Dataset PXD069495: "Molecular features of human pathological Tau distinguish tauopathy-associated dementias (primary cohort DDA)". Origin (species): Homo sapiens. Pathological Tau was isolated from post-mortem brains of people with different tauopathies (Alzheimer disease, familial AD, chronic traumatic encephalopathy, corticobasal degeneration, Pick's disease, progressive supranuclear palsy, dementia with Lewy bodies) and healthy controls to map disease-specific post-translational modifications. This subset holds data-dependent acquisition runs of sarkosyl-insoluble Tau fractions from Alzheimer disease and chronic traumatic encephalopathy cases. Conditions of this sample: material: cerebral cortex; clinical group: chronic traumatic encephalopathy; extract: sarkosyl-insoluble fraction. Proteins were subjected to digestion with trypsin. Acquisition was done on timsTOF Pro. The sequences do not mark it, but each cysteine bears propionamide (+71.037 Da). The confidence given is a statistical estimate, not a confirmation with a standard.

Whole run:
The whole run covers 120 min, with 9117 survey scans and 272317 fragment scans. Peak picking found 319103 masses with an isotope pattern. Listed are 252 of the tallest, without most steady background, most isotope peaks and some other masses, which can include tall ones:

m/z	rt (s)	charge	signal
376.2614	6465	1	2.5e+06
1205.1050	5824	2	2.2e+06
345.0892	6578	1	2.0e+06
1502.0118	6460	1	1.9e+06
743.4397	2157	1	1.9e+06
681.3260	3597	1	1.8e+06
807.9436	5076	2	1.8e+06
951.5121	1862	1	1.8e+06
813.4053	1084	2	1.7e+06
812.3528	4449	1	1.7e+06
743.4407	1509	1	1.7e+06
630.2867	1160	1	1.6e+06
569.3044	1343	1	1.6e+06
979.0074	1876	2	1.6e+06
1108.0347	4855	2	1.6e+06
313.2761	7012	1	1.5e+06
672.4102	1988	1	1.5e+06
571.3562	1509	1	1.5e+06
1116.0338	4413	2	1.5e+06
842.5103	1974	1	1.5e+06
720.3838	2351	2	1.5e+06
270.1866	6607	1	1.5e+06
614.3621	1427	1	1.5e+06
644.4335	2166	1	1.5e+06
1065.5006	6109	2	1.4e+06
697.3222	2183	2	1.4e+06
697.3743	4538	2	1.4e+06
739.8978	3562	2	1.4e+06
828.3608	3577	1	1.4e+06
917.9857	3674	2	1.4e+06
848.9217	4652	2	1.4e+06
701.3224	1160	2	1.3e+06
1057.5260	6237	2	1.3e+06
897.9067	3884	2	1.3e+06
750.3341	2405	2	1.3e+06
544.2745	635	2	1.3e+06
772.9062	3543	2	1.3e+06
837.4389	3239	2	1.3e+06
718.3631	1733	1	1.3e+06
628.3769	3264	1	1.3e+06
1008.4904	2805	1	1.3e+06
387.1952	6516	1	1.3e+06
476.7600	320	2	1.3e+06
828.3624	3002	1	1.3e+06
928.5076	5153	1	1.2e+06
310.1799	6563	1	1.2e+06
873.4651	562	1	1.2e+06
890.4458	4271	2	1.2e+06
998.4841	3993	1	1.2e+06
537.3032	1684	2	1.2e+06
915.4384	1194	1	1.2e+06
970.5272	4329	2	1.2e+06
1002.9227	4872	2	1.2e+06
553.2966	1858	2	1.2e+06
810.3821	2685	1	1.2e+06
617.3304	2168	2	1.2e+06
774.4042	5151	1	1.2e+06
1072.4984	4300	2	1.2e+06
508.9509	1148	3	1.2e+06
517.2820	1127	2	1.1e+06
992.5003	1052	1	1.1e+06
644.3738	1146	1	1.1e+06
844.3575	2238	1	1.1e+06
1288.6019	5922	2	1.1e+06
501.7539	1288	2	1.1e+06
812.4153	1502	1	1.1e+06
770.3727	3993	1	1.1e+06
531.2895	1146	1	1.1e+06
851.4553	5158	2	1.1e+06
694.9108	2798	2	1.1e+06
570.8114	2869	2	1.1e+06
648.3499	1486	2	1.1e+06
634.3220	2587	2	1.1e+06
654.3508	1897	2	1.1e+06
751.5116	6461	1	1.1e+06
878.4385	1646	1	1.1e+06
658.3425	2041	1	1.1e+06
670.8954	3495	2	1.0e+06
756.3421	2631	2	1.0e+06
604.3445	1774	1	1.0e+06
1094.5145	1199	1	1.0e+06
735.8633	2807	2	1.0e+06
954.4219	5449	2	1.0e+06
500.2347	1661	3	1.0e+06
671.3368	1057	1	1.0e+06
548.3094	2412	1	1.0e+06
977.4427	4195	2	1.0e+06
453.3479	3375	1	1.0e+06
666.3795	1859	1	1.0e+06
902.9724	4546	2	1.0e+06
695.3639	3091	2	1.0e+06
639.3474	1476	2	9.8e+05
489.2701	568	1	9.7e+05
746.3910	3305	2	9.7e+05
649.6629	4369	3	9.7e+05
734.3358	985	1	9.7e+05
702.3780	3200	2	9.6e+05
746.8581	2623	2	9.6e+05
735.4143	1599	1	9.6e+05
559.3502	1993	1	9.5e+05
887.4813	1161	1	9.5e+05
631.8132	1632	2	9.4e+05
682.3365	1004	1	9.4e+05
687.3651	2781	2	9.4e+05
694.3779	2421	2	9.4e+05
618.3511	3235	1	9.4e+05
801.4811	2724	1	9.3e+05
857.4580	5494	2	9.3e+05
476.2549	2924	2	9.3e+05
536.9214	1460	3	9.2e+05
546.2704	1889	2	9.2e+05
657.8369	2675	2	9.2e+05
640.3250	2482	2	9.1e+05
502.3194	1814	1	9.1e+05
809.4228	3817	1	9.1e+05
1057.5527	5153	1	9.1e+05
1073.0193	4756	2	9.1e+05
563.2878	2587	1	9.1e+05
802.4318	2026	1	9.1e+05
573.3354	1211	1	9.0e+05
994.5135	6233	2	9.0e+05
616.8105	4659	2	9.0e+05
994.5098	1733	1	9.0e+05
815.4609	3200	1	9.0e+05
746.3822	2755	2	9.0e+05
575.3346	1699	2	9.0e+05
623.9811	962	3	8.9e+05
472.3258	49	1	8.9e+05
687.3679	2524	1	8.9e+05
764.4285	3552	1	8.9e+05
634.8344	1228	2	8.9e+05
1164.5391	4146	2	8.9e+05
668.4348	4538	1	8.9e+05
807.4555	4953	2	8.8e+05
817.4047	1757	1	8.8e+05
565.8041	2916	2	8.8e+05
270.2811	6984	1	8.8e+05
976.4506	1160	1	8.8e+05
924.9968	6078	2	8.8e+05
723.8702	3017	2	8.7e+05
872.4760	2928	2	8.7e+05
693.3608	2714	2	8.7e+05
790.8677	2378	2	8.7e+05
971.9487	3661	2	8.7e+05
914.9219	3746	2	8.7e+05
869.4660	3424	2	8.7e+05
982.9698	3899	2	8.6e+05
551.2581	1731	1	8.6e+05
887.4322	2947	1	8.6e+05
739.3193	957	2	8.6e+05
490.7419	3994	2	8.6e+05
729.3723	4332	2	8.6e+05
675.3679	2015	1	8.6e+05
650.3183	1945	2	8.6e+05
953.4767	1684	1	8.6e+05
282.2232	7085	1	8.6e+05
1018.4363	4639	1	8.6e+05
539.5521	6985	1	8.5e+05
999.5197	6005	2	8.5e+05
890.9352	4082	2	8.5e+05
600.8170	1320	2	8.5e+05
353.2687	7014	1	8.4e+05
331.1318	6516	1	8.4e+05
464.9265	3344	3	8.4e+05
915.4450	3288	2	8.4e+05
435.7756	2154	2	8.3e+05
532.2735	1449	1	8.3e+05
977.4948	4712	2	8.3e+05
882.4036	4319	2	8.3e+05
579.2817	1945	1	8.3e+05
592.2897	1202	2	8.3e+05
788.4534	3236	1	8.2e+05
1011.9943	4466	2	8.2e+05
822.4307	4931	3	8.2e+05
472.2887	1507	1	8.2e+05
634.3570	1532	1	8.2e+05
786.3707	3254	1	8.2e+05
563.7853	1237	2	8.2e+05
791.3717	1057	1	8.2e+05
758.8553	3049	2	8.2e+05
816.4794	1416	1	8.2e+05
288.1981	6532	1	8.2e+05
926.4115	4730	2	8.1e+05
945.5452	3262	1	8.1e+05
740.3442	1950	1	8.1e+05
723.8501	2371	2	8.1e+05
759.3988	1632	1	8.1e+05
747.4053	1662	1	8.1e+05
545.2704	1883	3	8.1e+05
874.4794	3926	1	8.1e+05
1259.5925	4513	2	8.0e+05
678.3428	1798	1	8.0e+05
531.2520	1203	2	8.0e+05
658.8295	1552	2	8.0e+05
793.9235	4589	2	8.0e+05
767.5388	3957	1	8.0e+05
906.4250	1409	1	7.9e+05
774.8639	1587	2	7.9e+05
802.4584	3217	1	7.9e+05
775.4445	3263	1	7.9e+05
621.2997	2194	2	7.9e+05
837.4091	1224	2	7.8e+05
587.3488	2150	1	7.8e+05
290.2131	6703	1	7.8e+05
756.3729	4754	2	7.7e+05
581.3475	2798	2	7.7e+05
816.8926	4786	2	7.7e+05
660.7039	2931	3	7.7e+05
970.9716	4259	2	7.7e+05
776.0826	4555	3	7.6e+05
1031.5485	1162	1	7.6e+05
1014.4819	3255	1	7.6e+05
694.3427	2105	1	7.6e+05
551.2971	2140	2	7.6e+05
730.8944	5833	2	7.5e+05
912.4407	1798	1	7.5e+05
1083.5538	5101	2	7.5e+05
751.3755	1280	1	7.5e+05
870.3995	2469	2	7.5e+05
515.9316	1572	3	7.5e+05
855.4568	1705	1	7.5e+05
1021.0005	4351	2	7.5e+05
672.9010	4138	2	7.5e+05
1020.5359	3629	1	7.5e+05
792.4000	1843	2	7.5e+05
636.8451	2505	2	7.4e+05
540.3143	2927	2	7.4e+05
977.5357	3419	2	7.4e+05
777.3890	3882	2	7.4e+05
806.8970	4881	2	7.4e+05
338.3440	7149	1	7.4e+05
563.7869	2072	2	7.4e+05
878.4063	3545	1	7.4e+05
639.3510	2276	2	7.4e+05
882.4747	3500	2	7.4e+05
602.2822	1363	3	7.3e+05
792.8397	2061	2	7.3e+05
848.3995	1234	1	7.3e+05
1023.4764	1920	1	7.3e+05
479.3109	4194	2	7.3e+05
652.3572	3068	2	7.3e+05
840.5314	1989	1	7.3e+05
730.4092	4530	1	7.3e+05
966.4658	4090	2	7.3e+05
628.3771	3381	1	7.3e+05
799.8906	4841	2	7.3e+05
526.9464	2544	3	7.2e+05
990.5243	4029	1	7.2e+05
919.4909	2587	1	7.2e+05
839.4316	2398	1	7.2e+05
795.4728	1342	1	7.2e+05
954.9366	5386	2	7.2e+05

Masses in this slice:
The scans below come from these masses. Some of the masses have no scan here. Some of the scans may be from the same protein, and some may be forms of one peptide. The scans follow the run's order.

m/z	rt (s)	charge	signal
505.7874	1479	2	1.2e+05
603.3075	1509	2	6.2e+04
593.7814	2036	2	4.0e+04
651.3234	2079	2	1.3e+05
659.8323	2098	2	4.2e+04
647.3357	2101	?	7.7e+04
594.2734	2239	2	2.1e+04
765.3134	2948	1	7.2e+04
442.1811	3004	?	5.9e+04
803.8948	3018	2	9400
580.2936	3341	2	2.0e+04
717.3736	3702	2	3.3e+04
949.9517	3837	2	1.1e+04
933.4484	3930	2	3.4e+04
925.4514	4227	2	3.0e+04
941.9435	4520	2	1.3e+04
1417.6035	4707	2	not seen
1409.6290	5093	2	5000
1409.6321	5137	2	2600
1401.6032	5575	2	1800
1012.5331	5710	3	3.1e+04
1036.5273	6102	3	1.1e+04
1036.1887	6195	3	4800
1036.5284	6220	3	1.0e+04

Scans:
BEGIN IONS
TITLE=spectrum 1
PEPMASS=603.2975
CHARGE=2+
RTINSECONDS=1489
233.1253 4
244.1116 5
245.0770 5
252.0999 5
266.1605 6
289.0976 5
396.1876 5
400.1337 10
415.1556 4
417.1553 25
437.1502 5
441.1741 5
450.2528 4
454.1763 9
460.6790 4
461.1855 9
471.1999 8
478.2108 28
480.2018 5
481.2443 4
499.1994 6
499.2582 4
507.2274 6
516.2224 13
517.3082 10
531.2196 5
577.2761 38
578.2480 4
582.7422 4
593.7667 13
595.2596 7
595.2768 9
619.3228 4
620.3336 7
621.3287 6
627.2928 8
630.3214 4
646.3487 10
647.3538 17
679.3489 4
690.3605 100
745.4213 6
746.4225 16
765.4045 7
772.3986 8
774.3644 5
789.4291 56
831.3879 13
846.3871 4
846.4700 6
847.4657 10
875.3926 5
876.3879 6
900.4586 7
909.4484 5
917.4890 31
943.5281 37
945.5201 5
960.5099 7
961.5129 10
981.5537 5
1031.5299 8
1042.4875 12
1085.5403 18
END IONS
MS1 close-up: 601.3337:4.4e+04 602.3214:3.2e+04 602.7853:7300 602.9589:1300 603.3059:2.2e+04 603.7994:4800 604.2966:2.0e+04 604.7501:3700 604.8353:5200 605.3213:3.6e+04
Peak labels:
478.2108	y3
577.2761	y4
690.3605	y5
789.4291	y6
917.4890	y7
1031.5299	y8
289.0976	b2
417.1553	b3
516.2224	b4
461.1855	y3-NH3
772.3986	y6-NH3
900.4586	y7-NH3
499.1994	b4-NH3
Candidate sequences:
1) CNQVLVCER (very high, 99%)
Source protein: Succinate--CoA ligase [ADP-forming] subunit beta, mitochondrial (SUCLA2, Q9P2R7)

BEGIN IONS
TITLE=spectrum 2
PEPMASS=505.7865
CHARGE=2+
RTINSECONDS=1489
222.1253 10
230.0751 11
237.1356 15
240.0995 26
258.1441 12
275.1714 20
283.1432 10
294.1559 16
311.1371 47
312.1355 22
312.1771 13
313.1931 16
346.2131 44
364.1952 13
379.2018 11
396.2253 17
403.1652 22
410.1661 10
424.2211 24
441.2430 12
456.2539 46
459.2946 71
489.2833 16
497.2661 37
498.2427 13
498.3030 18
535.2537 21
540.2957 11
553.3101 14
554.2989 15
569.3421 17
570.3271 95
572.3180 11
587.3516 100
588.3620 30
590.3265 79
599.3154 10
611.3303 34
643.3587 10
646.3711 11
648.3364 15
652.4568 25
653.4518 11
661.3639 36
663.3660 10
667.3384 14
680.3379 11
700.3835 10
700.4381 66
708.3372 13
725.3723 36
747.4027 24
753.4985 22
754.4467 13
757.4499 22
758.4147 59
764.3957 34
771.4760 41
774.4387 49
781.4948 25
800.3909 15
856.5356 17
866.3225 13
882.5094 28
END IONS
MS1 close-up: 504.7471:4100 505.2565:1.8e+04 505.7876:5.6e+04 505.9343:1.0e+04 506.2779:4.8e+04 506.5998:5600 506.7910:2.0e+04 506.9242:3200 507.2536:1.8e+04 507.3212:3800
Peak labels:
275.1714	y2
346.2131	y3
459.2946	y4
587.3516	y5
700.4381	y6
771.4760	y7
240.0995	b2
311.1371	b3
424.2211	b4
258.1441	y2-NH3
570.3271	y5-NH3
754.4467	y7-NH3
882.5094	y8-NH3
535.2537	b5-NH3
648.3364	b6-NH3
283.1432	a3
396.2253	a4
Candidate sequences:
1) (pyro)-EQALQLAQK (moderate, 75%)
2) something unlisted (very low, 25%)
Source protein: Succinate--CoA ligase [ADP-forming] subunit beta, mitochondrial (SUCLA2, Q9P2R7), if the peptide is right

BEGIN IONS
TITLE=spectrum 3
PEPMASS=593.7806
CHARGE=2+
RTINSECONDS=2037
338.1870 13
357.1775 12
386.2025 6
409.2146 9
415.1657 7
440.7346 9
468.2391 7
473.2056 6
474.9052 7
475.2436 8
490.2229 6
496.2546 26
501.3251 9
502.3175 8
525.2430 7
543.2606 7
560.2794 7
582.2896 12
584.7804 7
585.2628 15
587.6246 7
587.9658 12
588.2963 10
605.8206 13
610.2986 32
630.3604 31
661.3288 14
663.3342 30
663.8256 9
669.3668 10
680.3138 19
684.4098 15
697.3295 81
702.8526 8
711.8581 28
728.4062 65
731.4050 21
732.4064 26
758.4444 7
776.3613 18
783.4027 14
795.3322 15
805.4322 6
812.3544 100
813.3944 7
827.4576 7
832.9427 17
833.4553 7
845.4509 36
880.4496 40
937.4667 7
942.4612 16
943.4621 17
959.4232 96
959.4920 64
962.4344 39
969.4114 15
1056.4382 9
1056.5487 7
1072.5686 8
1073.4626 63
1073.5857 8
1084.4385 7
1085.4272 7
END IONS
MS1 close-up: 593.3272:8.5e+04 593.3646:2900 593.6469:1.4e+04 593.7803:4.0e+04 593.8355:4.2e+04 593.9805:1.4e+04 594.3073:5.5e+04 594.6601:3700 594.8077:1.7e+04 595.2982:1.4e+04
Peak labels:
338.1870	y2
409.2146	y3
496.2546	y4
610.2986	y5
697.3295	y6
812.3544	y7
959.4232	y8
1073.4626	y9
490.2229	b4
795.3322	y7-NH3
1056.4382	y9-NH3
473.2056	b4-NH3
584.7804	precursor-H2O 2+
585.2628	precursor-NH3 2+
Candidate sequences:
1) INFDSNSAYR (very high, 99%)
Source protein: Succinate--CoA ligase [ADP-forming] subunit beta, mitochondrial (SUCLA2, Q9P2R7)
Probable co-eluting peptide: IINNTENLVR (2+), giving y5 630.3604, y6 731.4050, y7 845.4509, y8 959.4920

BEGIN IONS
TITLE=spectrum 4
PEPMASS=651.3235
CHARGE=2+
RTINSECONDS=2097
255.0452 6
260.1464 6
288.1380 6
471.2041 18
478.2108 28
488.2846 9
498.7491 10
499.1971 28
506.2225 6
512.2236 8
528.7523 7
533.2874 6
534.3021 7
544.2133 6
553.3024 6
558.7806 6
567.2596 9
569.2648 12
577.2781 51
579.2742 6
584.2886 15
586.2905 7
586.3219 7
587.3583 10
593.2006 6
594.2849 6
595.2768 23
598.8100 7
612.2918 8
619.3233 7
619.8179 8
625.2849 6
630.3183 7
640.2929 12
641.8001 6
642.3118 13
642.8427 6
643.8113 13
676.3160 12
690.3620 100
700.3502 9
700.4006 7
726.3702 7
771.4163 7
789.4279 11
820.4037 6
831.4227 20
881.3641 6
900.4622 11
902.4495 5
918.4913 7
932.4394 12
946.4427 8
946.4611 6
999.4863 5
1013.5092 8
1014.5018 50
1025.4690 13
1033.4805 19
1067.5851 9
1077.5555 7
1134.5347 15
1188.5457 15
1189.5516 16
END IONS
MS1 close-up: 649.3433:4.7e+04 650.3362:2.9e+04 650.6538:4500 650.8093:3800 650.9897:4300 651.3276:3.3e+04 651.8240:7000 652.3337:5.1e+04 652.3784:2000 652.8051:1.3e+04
Peak labels:
478.2108	y3
577.2781	y4
690.3620	y5
789.4279	y6
900.4622	y7
1014.5018	y8
1188.5457	y9
288.1380	b2
612.2918	b5
771.4163	y6-H2O
498.7491	y8-H2O 2+
260.1464	a2
584.2886	a5
642.3118	precursor-H2O 2+
499.1971	CNQ(-nh3)V internal
1189.5516	y9 isotope
Candidate sequences:
1) ICNQ(-nh3)VLVCER (low, 40%)
2) ICN(-nh3)QVLVCER (very low, 35%)
3) something unlisted (very low, 25%)
Source protein: Succinate--CoA ligase [ADP-forming] subunit beta, mitochondrial (SUCLA2, Q9P2R7), if the peptide is right

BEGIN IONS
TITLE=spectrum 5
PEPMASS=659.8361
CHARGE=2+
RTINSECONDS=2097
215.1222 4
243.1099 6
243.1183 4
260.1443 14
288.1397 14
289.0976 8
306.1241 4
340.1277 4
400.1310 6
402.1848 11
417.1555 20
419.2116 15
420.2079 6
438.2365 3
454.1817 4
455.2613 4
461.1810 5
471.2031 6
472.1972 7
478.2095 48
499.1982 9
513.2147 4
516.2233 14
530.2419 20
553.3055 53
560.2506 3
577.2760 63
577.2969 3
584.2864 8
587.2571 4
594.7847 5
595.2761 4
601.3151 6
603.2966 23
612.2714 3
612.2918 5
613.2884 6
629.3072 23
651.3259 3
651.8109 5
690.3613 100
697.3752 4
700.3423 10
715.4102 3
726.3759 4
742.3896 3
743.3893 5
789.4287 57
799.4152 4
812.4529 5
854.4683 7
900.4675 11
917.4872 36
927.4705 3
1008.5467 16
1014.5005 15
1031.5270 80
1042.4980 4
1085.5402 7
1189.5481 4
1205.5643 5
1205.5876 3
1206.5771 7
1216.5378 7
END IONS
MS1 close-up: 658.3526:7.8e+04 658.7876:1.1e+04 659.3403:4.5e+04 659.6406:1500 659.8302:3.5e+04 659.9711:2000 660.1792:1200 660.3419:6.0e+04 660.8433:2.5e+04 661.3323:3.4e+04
Relative to scan 1, the neutral mass is about 113.08 Da heavier. The peaks in common include that scan's y3, y4, y5, y6, y7 and y8. Shifted by that mass: that scan's b2 to 402.1848 (b3 here), b3 to 530.2419 (b4 here), b4 to 629.3072 (b5 here).
Peak labels:
478.2095	y3
577.2760	y4
690.3613	y5
789.4287	y6
917.4872	y7
1031.5270	y8
1205.5876	y9
603.2966	y9 2+
288.1397	b2
402.1848	b3
530.2419	b4
629.3072	b5
742.3896	b6
461.1810	y3-NH3
560.2506	y4-NH3
900.4675	y7-NH3
1014.5005	y8-NH3
594.7847	y9-NH3 2+
513.2147	b4-NH3
612.2714	b5-NH3
260.1443	a2
601.3151	a5
651.3259	precursor-NH3 2+
243.1099	NQ internal
289.0976	CN internal
417.1555	CNQ internal
455.2613	NQVL internal
516.2233	CNQV internal
Candidate sequences:
1) ICNQVLVCER (very high, 99%)
Source protein: Succinate--CoA ligase [ADP-forming] subunit beta, mitochondrial (SUCLA2, Q9P2R7)

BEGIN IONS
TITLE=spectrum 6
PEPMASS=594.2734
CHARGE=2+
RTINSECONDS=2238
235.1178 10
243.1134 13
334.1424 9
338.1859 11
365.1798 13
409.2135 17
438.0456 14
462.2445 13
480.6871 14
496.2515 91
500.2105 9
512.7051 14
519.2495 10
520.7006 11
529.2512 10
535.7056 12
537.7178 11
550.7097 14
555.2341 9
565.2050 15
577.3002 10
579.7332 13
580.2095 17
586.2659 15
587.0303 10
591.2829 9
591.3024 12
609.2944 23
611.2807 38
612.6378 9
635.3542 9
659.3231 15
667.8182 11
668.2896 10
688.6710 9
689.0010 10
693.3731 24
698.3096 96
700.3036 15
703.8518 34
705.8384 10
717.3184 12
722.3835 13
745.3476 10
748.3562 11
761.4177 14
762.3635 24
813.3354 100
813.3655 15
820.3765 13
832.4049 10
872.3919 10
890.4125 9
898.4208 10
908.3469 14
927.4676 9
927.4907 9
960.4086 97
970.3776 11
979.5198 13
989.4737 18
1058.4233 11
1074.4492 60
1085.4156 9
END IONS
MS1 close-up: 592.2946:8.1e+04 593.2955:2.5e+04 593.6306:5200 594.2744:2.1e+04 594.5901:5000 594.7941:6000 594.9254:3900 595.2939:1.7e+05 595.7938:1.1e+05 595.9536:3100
Against scan 3, this peptide measures about 0.99 Da heavier. Shared peaks include that scan's y2, y3 and y4. Shifted by that mass: scan 3's y5 to 611.2807, y6 to 698.3096, y7 to 813.3354, y8 to 960.4086, y9 to 1074.4492.
Peak labels:
338.1859	y2
409.2135	y3
496.2515	y4
611.2807	y5
698.3096	y6
813.3354	y7
960.4086	y8
1074.4492	y9
537.7178	y9 2+
Candidate sequences:
1) INFDSN(deam)SAYR (very high, 99%)
Source protein: Succinate--CoA ligase [ADP-forming] subunit beta, mitochondrial (SUCLA2, Q9P2R7)

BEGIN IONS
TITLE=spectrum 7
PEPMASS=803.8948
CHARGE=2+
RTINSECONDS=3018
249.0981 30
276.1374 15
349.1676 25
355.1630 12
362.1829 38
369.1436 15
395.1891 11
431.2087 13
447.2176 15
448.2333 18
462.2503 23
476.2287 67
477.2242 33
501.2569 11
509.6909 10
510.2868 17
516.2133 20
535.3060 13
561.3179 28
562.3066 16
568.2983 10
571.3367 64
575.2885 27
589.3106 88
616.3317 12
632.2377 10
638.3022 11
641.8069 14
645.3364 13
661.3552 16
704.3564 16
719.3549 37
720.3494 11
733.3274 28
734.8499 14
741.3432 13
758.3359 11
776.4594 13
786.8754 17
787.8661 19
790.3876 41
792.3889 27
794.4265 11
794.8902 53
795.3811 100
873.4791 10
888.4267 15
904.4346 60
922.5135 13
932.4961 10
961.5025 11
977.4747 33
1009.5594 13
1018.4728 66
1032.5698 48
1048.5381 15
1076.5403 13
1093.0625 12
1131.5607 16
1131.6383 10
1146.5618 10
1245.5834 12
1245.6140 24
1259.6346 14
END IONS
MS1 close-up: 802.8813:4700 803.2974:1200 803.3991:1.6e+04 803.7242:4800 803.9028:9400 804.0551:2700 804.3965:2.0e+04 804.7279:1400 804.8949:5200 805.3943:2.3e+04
Peak labels:
349.1676	y2
462.2503	y3
719.3549	y5
790.3876	y6
904.4346	y7
1018.4728	y8
1131.5607	y9
1245.6140	y10
249.0981	b2
362.1829	b3
476.2287	b4
589.3106	b5
888.4267	b8
448.2333	a4
561.3179	a5
794.8902	precursor-H2O 2+
795.3811	precursor-NH3 2+
Candidate sequences:
1) (pyro)-QHLNLNNAEQLCR (very high, 99%)
Source protein: Phosphatidylserine lipase ABHD16A (ABHD16A, O95870)

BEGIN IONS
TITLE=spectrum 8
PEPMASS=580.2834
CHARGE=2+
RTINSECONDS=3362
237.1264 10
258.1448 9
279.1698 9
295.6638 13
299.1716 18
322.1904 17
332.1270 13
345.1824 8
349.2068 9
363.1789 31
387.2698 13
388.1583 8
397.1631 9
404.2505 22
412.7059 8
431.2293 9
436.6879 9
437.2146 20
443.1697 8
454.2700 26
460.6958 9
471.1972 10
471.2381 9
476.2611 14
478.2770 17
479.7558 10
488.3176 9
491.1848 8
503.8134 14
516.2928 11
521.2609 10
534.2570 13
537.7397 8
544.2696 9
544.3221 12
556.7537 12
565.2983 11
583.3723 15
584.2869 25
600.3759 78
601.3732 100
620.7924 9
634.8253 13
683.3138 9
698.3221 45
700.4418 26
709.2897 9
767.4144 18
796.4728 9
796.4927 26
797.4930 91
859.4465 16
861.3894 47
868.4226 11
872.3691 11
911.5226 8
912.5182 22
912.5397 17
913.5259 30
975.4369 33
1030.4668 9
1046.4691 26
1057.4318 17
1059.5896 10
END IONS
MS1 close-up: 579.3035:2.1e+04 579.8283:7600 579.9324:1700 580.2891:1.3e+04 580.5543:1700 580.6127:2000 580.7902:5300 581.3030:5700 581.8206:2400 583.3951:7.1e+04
Peak labels:
322.1904	y2
437.2146	y3
584.2869	y4
698.3221	y5
861.3894	y6
975.4369	y7
1046.4691	y8
299.1716	b3
Candidate sequences:
1) LANYNFDFR (very high, 99%)
Source protein: Phosphatidylserine lipase ABHD16A (ABHD16A, O95870)

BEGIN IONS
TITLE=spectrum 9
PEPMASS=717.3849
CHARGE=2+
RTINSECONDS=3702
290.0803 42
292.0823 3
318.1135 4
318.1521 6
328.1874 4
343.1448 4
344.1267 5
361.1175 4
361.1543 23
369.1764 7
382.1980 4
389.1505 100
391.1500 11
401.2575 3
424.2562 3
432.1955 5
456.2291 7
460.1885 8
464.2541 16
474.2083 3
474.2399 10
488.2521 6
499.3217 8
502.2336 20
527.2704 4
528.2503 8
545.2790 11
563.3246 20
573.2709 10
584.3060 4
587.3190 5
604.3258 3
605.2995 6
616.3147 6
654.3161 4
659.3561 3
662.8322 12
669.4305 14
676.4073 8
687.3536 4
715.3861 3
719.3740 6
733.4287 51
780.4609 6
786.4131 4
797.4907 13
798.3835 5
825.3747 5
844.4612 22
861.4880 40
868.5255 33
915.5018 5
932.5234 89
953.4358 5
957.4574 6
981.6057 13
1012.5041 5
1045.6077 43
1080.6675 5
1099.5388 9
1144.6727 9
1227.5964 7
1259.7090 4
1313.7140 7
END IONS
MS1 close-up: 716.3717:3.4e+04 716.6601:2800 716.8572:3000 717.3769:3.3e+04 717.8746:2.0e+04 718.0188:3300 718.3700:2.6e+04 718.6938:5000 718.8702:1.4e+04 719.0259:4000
Peak labels:
464.2541	y4
563.3246	y5
676.4073	y6
733.4287	y7
861.4880	y8
932.5234	y9
1045.6077	y10
1144.6727	y11
1259.7090	y12
290.0803	b2
389.1505	b3
502.2336	b4
573.2709	b5
499.3217	y5-CH4SO
669.4305	y7-CH4SO
797.4907	y8-CH4SO
844.4612	y8-NH3
868.5255	y9-CH4SO
915.5018	y9-NH3
981.6057	y10-CH4SO
1099.5388	b10-H2O
361.1543	a3
474.2399	a4
545.2790	a5
328.1874	DVI internal
Candidate sequences:
1) CDVIAQGIVM(ox)AVK (very high, 99%)
Source protein: Succinate--CoA ligase [ADP-forming] subunit beta, mitochondrial (SUCLA2, Q9P2R7)

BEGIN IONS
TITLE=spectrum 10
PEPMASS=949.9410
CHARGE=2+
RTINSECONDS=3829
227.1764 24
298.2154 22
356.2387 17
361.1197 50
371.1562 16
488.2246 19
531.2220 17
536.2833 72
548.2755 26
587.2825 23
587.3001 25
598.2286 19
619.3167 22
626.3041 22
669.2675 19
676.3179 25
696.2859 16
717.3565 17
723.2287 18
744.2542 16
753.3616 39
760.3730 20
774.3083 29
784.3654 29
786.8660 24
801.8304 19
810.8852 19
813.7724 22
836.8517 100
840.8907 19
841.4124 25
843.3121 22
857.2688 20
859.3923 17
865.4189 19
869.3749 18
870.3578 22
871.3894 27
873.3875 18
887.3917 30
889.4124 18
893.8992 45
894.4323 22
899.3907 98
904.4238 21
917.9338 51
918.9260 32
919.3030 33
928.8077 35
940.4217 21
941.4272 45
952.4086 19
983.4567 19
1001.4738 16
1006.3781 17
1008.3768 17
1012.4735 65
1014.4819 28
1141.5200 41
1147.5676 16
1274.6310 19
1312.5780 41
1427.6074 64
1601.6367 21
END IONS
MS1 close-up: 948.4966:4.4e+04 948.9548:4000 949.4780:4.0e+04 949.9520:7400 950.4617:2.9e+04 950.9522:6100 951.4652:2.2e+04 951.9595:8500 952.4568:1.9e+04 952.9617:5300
Peak labels:
536.2833	y4
784.3654	y6
899.3907	y7
1012.4735	y8
1141.5200	y9
1312.5780	y11
1427.6074	y12
1601.6367	y13
836.8517	y14 2+
227.1764	b2
298.2154	b3
587.2825	b5
887.3917	b8
619.3167	y5-CH4SO
626.3041	b6-H2O
869.3749	b8-H2O
870.3578	b8-NH3
983.4567	b9-NH3
859.3923	a8
917.9338	precursor-CH4SO 2+
941.4272	precursor-NH3 2+
361.1197	ACD internal
Candidate sequences:
1) LLACDGNEIDTM(ox)FVDR (very high, 99%)
Source protein: Phosphatidylserine lipase ABHD16A (ABHD16A, O95870)

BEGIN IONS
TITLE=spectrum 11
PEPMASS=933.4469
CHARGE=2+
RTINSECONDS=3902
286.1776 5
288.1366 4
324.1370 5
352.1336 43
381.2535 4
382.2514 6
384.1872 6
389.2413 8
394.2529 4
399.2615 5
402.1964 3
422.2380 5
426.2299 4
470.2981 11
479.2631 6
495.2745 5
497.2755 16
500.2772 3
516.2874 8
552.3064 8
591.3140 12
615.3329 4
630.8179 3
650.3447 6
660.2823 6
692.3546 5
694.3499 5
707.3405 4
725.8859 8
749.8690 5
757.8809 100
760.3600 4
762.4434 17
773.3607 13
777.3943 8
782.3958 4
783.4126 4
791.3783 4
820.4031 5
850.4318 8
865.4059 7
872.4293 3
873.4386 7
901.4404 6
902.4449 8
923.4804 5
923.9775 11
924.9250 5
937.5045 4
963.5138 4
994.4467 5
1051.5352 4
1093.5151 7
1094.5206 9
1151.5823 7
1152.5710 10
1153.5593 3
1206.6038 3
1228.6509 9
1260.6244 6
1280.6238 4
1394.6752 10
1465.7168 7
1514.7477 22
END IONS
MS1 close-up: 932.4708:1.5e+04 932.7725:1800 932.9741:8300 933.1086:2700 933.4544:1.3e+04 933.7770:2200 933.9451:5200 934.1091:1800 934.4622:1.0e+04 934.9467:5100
Peak labels:
707.3405	y6
865.4059	y8
994.4467	y9
1093.5151	y10
1206.6038	y11
1514.7477	y14
757.8809	y14 2+
352.1336	b3
660.2823	b6
773.3607	b7
872.4293	b8
760.3600	y7-H2O
324.1370	a3
901.4404	precursor-CH4SO 2+
924.9250	precursor-NH3 2+
422.2380	PPNI internal
650.3447	PPNIVE internal
1094.5206	y10 isotope
Candidate sequences:
1) M(ox)GFPPNIVESAAENM(ox)VK (high, 90%)
Source protein: Succinate--CoA ligase [ADP-forming] subunit beta, mitochondrial (SUCLA2, Q9P2R7)

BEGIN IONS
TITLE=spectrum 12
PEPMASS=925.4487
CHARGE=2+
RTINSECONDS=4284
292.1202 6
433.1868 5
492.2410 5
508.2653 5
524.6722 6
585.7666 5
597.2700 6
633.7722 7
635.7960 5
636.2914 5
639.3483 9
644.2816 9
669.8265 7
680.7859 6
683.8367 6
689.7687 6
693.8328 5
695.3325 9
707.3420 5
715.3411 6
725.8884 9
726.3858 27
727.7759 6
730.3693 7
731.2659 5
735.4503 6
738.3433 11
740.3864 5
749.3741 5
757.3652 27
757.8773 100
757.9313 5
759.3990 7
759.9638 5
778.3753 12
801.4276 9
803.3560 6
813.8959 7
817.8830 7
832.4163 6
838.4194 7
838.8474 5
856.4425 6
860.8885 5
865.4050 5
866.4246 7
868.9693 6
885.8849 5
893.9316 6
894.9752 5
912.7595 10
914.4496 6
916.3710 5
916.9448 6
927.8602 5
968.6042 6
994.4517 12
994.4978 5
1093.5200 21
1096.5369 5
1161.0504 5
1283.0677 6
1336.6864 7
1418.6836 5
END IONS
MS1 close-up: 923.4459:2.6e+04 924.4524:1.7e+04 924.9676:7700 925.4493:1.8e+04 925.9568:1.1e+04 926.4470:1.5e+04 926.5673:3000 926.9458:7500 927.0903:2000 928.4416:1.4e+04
Relative to scan 11, the neutral mass is about 16.00 Da lighter. Shared peaks include that scan's y6, y8, y9, y10 and y14 2+. Moved by the same mass: scan 11's b6 to 644.2816, b7 to 757.3652, b8 to 856.4425.
Peak labels:
636.2914	y5
707.3420	y6
778.3753	y7
865.4050	y8
994.4517	y9
1093.5200	y10
757.8773	y14 2+
433.1868	b4
644.2816	b6
757.3652	b7
856.4425	b8
749.3741	y14-NH3 2+
838.4194	b8-H2O
916.9448	precursor-NH3 2+
Candidate sequences:
1) MGFPPNIVESAAENM(ox)VK (very high, 99%)
Source protein: Succinate--CoA ligase [ADP-forming] subunit beta, mitochondrial (SUCLA2, Q9P2R7)

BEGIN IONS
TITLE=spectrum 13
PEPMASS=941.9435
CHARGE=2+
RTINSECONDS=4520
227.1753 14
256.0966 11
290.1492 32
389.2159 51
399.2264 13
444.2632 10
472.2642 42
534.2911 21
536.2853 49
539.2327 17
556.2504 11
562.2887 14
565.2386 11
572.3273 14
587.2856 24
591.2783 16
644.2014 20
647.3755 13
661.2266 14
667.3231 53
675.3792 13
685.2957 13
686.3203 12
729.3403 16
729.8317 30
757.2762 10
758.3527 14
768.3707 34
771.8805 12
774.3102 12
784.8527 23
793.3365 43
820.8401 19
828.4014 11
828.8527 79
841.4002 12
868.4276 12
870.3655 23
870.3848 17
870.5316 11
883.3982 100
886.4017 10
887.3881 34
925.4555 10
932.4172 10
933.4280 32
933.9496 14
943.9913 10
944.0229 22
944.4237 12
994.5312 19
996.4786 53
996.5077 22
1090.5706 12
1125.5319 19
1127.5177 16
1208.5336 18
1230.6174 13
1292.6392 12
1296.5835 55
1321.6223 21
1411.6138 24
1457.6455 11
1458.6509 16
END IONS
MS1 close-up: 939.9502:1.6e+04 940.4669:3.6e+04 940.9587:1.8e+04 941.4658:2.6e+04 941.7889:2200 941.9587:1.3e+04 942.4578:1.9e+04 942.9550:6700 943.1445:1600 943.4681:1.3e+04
Relative to scan 10, the neutral mass is about 16.00 Da lighter. Recurring here: that scan's b2, b5, b8 and y4. Shifted by that mass: that scan's y6 to 768.3707, y7 to 883.3982, y8 to 996.4786, y9 to 1125.5319, y11 to 1296.5835.
Peak labels:
290.1492	y2
389.2159	y3
536.2853	y4
667.3231	y5
768.3707	y6
883.3982	y7
996.4786	y8
1125.5319	y9
1296.5835	y11
1411.6138	y12
793.3365	y13 2+
828.8527	y14 2+
227.1753	b2
472.2642	b4
587.2856	b5
758.3527	b7
887.3881	b8
870.3655	b8-NH3
444.2632	a4
933.4280	precursor-NH3 2+
Candidate sequences:
1) LLACDGNEIDTMFVDR (very high, 99%)
Source protein: Phosphatidylserine lipase ABHD16A (ABHD16A, O95870)

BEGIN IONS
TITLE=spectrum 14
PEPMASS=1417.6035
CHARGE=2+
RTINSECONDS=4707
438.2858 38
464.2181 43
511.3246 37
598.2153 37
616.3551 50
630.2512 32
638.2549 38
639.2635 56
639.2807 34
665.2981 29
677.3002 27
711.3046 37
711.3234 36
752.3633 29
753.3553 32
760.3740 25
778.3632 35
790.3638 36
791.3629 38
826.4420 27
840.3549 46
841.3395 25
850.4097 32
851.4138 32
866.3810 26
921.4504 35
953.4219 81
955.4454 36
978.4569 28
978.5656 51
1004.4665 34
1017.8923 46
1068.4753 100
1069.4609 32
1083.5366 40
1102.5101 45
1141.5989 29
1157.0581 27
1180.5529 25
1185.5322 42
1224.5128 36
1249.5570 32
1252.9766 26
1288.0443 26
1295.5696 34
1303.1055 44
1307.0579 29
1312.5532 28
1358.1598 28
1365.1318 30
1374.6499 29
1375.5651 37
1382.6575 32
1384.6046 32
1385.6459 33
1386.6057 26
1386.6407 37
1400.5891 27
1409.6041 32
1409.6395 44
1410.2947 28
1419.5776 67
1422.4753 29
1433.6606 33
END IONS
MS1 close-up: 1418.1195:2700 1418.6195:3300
Peak labels:
464.2181	y4
638.2549	y5
850.4097	y7
921.4504	y8
978.4569	y9
1180.5529	y11
1295.5696	y12
598.2153	b5
711.3046	b6
840.3549	b7
953.4219	b8
639.2807	y12-H2O 2+
851.4138	y7 isotope
Candidate sequences:
1) YDATM(ox)IEINPM(ox)VEDSDGAVLCMDAK (high, 90%)
Source protein: Succinate--CoA ligase [ADP-forming] subunit beta, mitochondrial (SUCLA2, Q9P2R7)

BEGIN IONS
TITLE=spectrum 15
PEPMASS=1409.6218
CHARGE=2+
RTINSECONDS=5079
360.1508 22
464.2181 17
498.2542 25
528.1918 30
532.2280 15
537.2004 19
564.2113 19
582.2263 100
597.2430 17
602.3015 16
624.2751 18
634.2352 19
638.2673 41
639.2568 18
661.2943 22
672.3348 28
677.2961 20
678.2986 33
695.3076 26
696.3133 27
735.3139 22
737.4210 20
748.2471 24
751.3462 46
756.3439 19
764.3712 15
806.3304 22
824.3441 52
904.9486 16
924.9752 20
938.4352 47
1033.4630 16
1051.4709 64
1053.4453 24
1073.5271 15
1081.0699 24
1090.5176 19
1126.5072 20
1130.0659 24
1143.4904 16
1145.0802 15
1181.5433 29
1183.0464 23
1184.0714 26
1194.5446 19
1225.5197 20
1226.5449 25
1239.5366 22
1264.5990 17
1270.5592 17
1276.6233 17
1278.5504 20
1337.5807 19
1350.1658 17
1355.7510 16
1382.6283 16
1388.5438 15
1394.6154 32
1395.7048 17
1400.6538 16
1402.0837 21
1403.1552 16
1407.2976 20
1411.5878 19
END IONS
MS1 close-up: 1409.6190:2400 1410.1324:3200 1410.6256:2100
Peak labels:
464.2181	y4
638.2673	y5
751.3462	y6
1270.5592	y23 2+
582.2263	b5
695.3076	b6
824.3441	b7
1051.4709	b9
1394.6154	b12
1053.4453	y19-H2O 2+
1226.5449	y22-NH3 2+
564.2113	b5-H2O
677.2961	b6-H2O
806.3304	b7-H2O
1033.4630	b9-H2O
1278.5504	b11-NH3
Candidate sequences:
1) YDATMIEINPM(ox)VEDSDGAVLCMDAK (high, 90%)
Source protein: Succinate--CoA ligase [ADP-forming] subunit beta, mitochondrial (SUCLA2, Q9P2R7)

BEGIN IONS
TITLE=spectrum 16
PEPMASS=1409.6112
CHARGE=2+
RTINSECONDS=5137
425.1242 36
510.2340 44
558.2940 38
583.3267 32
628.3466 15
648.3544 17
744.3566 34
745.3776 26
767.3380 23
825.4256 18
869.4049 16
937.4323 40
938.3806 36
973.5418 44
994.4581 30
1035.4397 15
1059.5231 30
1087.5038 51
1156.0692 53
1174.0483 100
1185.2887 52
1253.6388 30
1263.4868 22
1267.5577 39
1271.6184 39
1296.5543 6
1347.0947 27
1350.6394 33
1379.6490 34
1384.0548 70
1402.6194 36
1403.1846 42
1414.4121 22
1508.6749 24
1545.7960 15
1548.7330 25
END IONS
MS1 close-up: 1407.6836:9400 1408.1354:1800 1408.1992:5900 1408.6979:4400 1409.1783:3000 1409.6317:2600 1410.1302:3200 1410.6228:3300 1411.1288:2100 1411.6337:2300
Peak labels:
767.3380	y6
994.4581	y9
937.4323	b8
Candidate sequences:
1) YDATMIEINPMVEDSDGAVLCM(ox)DAK (very low, 35%)
2) YDATMIEINPM(ox)VEDSDGAVLCMDAK (very low, 20%)
3) something unlisted (low, 45%)
Source protein: Succinate--CoA ligase [ADP-forming] subunit beta, mitochondrial (SUCLA2, Q9P2R7), if the peptide is right

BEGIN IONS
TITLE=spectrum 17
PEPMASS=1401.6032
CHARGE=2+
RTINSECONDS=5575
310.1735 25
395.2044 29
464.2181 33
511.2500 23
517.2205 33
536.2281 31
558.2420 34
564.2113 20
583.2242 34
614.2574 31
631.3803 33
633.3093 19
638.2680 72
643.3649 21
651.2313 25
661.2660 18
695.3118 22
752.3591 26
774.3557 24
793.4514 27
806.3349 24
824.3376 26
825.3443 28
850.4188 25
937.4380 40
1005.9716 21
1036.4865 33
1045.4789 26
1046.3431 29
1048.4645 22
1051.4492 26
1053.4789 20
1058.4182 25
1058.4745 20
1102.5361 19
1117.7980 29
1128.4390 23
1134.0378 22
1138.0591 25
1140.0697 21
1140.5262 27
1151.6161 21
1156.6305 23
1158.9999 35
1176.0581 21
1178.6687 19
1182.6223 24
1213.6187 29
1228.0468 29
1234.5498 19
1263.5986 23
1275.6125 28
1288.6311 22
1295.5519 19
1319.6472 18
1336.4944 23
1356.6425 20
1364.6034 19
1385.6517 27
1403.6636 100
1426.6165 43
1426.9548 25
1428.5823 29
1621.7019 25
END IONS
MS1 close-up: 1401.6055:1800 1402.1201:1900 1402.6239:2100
Relative to scan 15, the neutral mass is about 16.04 Da lighter. Shared peaks include that scan's b6, b7, y4 and y5.
Peak labels:
464.2181	y4
638.2680	y5
850.4188	y7
1295.5519	y12
695.3118	b6
824.3376	b7
937.4380	b8
1045.4789	y19-H2O 2+
564.2113	b5-H2O
806.3349	b7-H2O
Candidate sequences:
1) YDATMIEINPMVEDSDGAVLCMDAK (high, 90%)
Source protein: Succinate--CoA ligase [ADP-forming] subunit beta, mitochondrial (SUCLA2, Q9P2R7)

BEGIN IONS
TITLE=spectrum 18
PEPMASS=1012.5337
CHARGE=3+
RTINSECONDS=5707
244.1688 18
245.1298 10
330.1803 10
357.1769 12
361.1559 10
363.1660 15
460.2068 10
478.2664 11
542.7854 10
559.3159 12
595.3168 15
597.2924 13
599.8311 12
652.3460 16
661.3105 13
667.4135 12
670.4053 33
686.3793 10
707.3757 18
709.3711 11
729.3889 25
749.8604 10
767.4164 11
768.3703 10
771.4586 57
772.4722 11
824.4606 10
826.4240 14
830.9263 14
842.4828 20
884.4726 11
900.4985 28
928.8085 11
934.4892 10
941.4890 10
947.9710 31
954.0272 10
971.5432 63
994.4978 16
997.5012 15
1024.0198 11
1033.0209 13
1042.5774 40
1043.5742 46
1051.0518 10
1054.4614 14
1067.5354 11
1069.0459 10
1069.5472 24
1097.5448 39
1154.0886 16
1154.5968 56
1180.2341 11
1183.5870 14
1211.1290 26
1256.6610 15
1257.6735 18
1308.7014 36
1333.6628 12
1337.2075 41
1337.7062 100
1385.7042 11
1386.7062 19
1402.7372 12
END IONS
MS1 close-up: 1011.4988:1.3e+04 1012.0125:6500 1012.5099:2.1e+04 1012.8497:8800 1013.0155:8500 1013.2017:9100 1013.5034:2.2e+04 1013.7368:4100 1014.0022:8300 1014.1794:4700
Peak labels:
771.4586	y7
900.4985	y8
971.5432	y9
1042.5774	y10
1256.6610	y12
1385.7042	y13
1069.0459	y21 2+
1097.5448	y22 2+
1154.0886	y23 2+
1308.7014	y26 2+
1337.2075	y27 2+
934.4892	y28 3+
363.1660	b3
729.3889	b7
842.4828	b8
947.9710	b19 2+
997.5012	b20 2+
1033.0209	b21 2+
667.4135	y6-NH3
824.4606	b8-H2O
597.2924	b12-NH3 2+
1024.0198	b21-H2O 2+
357.1769	NIE internal
1043.5742	y10 isotope
1069.5472	y21 2+ isotope
1257.6735	y12 isotope
1337.7062	y27 2+ isotope
Candidate sequences:
1) SFQGPVLIGSSHGGVNIEDVAAESPE(me)AIIK (very low, 20%)
2) SFQGPVLIGSSHGGVNIEDVAAE(me)SPEAIIK (very low, 5%)
3) something unlisted (moderate, 75%)
Source protein: Succinate--CoA ligase [ADP-forming] subunit beta, mitochondrial (SUCLA2, Q9P2R7), if the peptide is right

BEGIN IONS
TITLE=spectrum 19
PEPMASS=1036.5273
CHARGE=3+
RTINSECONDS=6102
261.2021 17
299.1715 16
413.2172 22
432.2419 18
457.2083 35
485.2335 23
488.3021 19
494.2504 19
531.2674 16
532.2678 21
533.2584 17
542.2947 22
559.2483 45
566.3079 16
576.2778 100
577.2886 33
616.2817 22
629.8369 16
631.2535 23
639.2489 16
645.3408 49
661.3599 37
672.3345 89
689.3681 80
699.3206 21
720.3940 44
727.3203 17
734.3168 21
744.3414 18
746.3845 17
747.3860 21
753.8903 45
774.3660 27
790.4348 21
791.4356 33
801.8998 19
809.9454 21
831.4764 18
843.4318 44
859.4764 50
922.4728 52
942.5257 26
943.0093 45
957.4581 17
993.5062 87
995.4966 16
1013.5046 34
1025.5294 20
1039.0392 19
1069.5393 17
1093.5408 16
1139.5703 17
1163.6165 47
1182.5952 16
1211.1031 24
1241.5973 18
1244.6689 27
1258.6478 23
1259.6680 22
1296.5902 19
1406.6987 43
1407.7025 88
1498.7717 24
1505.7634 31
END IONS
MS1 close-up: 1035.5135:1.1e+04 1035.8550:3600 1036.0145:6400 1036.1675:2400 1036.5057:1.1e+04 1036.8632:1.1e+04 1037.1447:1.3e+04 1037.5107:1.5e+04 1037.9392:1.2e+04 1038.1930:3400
Peak labels:
488.3021	y4
720.3940	y6
791.4356	y7
922.4728	y8
993.5062	y9
1163.6165	y11
1406.6987	y14
1505.7634	y15
809.9454	y16 2+
1039.0392	y20 2+
299.1715	b3
413.2172	b4
576.2778	b5
689.3681	b6
746.3845	b7
859.4764	b8
1258.6478	b12
559.2483	b5-NH3
672.3345	b6-NH3
957.4581	b9-NH3
1013.5046	b10-H2O
1241.5973	b12-NH3
831.4764	a8
Candidate sequences:
1) ANLNYIGLDGNIGCLVN(deam)GAGLAMATMDIIK (high, 95%)
Source protein: Succinate--CoA ligase [ADP-forming] subunit beta, mitochondrial (SUCLA2, Q9P2R7)

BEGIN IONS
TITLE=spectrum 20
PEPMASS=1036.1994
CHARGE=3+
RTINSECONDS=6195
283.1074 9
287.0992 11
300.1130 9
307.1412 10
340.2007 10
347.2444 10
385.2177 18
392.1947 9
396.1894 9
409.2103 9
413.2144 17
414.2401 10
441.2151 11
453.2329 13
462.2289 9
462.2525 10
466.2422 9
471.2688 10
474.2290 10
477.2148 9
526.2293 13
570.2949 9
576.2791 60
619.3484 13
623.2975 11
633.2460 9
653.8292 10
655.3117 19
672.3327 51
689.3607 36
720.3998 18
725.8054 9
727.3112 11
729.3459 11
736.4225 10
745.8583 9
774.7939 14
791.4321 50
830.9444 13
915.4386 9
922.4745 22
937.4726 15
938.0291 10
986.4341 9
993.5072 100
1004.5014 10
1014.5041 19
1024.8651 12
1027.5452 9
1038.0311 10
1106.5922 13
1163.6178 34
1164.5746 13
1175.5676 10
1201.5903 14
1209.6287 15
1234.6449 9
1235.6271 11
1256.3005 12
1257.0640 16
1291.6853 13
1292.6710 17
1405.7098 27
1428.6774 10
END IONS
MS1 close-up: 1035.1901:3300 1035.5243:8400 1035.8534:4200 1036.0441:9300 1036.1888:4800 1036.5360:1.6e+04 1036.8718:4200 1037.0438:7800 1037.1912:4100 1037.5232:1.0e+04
Against scan 19, the neutral mass is about 0.98 Da lighter. The peaks in common include that scan's b4, b5, b6, y6, y7, y8, y9 and y11. Moved by the same mass: scan 19's y14 to 1405.7098.
Peak labels:
619.3484	y5
720.3998	y6
791.4321	y7
922.4745	y8
993.5072	y9
1106.5922	y10
1163.6178	y11
1234.6449	y12
1291.6853	y13
1405.7098	y14
1209.6287	y24 2+
413.2144	b4
576.2791	b5
689.3607	b6
453.2329	y8-NH3 2+
396.1894	b4-NH3
672.3327	b6-NH3
729.3459	b7-NH3
1014.5041	b10-NH3
385.2177	a4
287.0992	DGN internal
Candidate sequences:
1) ANLNYIGLDGNIGCLVNGAGLAMATMDIIK (high, 90%)
Source protein: Succinate--CoA ligase [ADP-forming] subunit beta, mitochondrial (SUCLA2, Q9P2R7)

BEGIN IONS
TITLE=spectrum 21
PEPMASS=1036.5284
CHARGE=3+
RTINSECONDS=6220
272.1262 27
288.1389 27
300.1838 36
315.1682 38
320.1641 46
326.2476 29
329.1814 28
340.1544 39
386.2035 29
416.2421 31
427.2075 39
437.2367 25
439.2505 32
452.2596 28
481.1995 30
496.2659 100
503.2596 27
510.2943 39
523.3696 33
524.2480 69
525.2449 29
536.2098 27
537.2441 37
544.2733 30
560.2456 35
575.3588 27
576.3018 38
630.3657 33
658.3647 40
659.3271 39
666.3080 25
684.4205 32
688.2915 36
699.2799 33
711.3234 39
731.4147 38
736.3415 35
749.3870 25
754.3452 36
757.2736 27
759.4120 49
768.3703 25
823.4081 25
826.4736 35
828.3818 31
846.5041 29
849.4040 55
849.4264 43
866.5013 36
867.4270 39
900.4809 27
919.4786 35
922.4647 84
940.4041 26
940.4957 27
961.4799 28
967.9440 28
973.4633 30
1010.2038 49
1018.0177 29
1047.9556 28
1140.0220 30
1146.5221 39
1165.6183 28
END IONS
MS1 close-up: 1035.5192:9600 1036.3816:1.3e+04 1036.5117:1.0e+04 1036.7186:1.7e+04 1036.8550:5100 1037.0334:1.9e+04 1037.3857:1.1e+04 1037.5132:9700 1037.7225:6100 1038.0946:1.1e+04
Peak labels: no ion series assigned
Candidate sequences: no reliable match

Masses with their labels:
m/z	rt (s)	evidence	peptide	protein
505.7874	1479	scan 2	(pyro)-EQALQLAQK (uncertain)	SUCLA2, if the peptide is right
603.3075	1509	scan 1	CNQVLVCER	SUCLA2
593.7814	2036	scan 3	INFDSNSAYR	SUCLA2
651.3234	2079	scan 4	ICNQ(-nh3)VLVCER (only a guess)	SUCLA2, if the peptide is right
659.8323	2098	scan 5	ICNQVLVCER	SUCLA2
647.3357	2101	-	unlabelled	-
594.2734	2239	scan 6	INFDSN(deam)SAYR	SUCLA2
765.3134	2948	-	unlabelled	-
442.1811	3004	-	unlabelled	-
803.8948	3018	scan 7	(pyro)-QHLNLNNAEQLCR	ABHD16A
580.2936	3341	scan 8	LANYNFDFR	ABHD16A
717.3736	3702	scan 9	CDVIAQGIVM(ox)AVK	SUCLA2
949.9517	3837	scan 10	LLACDGNEIDTM(ox)FVDR	ABHD16A
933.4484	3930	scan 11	M(ox)GFPPNIVESAAENM(ox)VK	SUCLA2
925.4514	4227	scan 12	MGFPPNIVESAAENM(ox)VK	SUCLA2
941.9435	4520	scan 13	LLACDGNEIDTMFVDR	ABHD16A
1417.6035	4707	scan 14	YDATM(ox)IEINPM(ox)VEDSDGAVLCMDAK	SUCLA2
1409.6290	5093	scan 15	YDATMIEINPM(ox)VEDSDGAVLCMDAK	SUCLA2
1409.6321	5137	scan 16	YDATMIEINPMVEDSDGAVLCM(ox)DAK (only a guess)	SUCLA2, if the peptide is right
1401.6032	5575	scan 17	YDATMIEINPMVEDSDGAVLCMDAK	SUCLA2
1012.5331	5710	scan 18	SFQGPVLIGSSHGGVNIEDVAAESPE(me)AIIK (only a guess)	SUCLA2, if the peptide is right
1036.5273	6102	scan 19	ANLNYIGLDGNIGCLVN(deam)GAGLAMATMDIIK	SUCLA2
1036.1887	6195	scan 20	ANLNYIGLDGNIGCLVNGAGLAMATMDIIK	SUCLA2
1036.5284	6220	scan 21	unlabelled	-

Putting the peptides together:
- Scans 1, 3, 5, 6, 9, 11, 12, 14, 15, 17, 19 and 20: 7 peptides of Succinate--CoA ligase [ADP-forming] subunit beta, mitochondrial (SUCLA2, Q9P2R7). These scans cover residues 151-160, 226-242, 250-284, 307-336 and 384-396 of its 463 residues. Scans 2, 4, 16 and 18 may belong here too.
- Scans 7, 8, 10 and 13: 3 peptides of Phosphatidylserine lipase ABHD16A (ABHD16A, O95870). These scans cover residues 146-154, 255-270 and 405-417 of its 558 residues.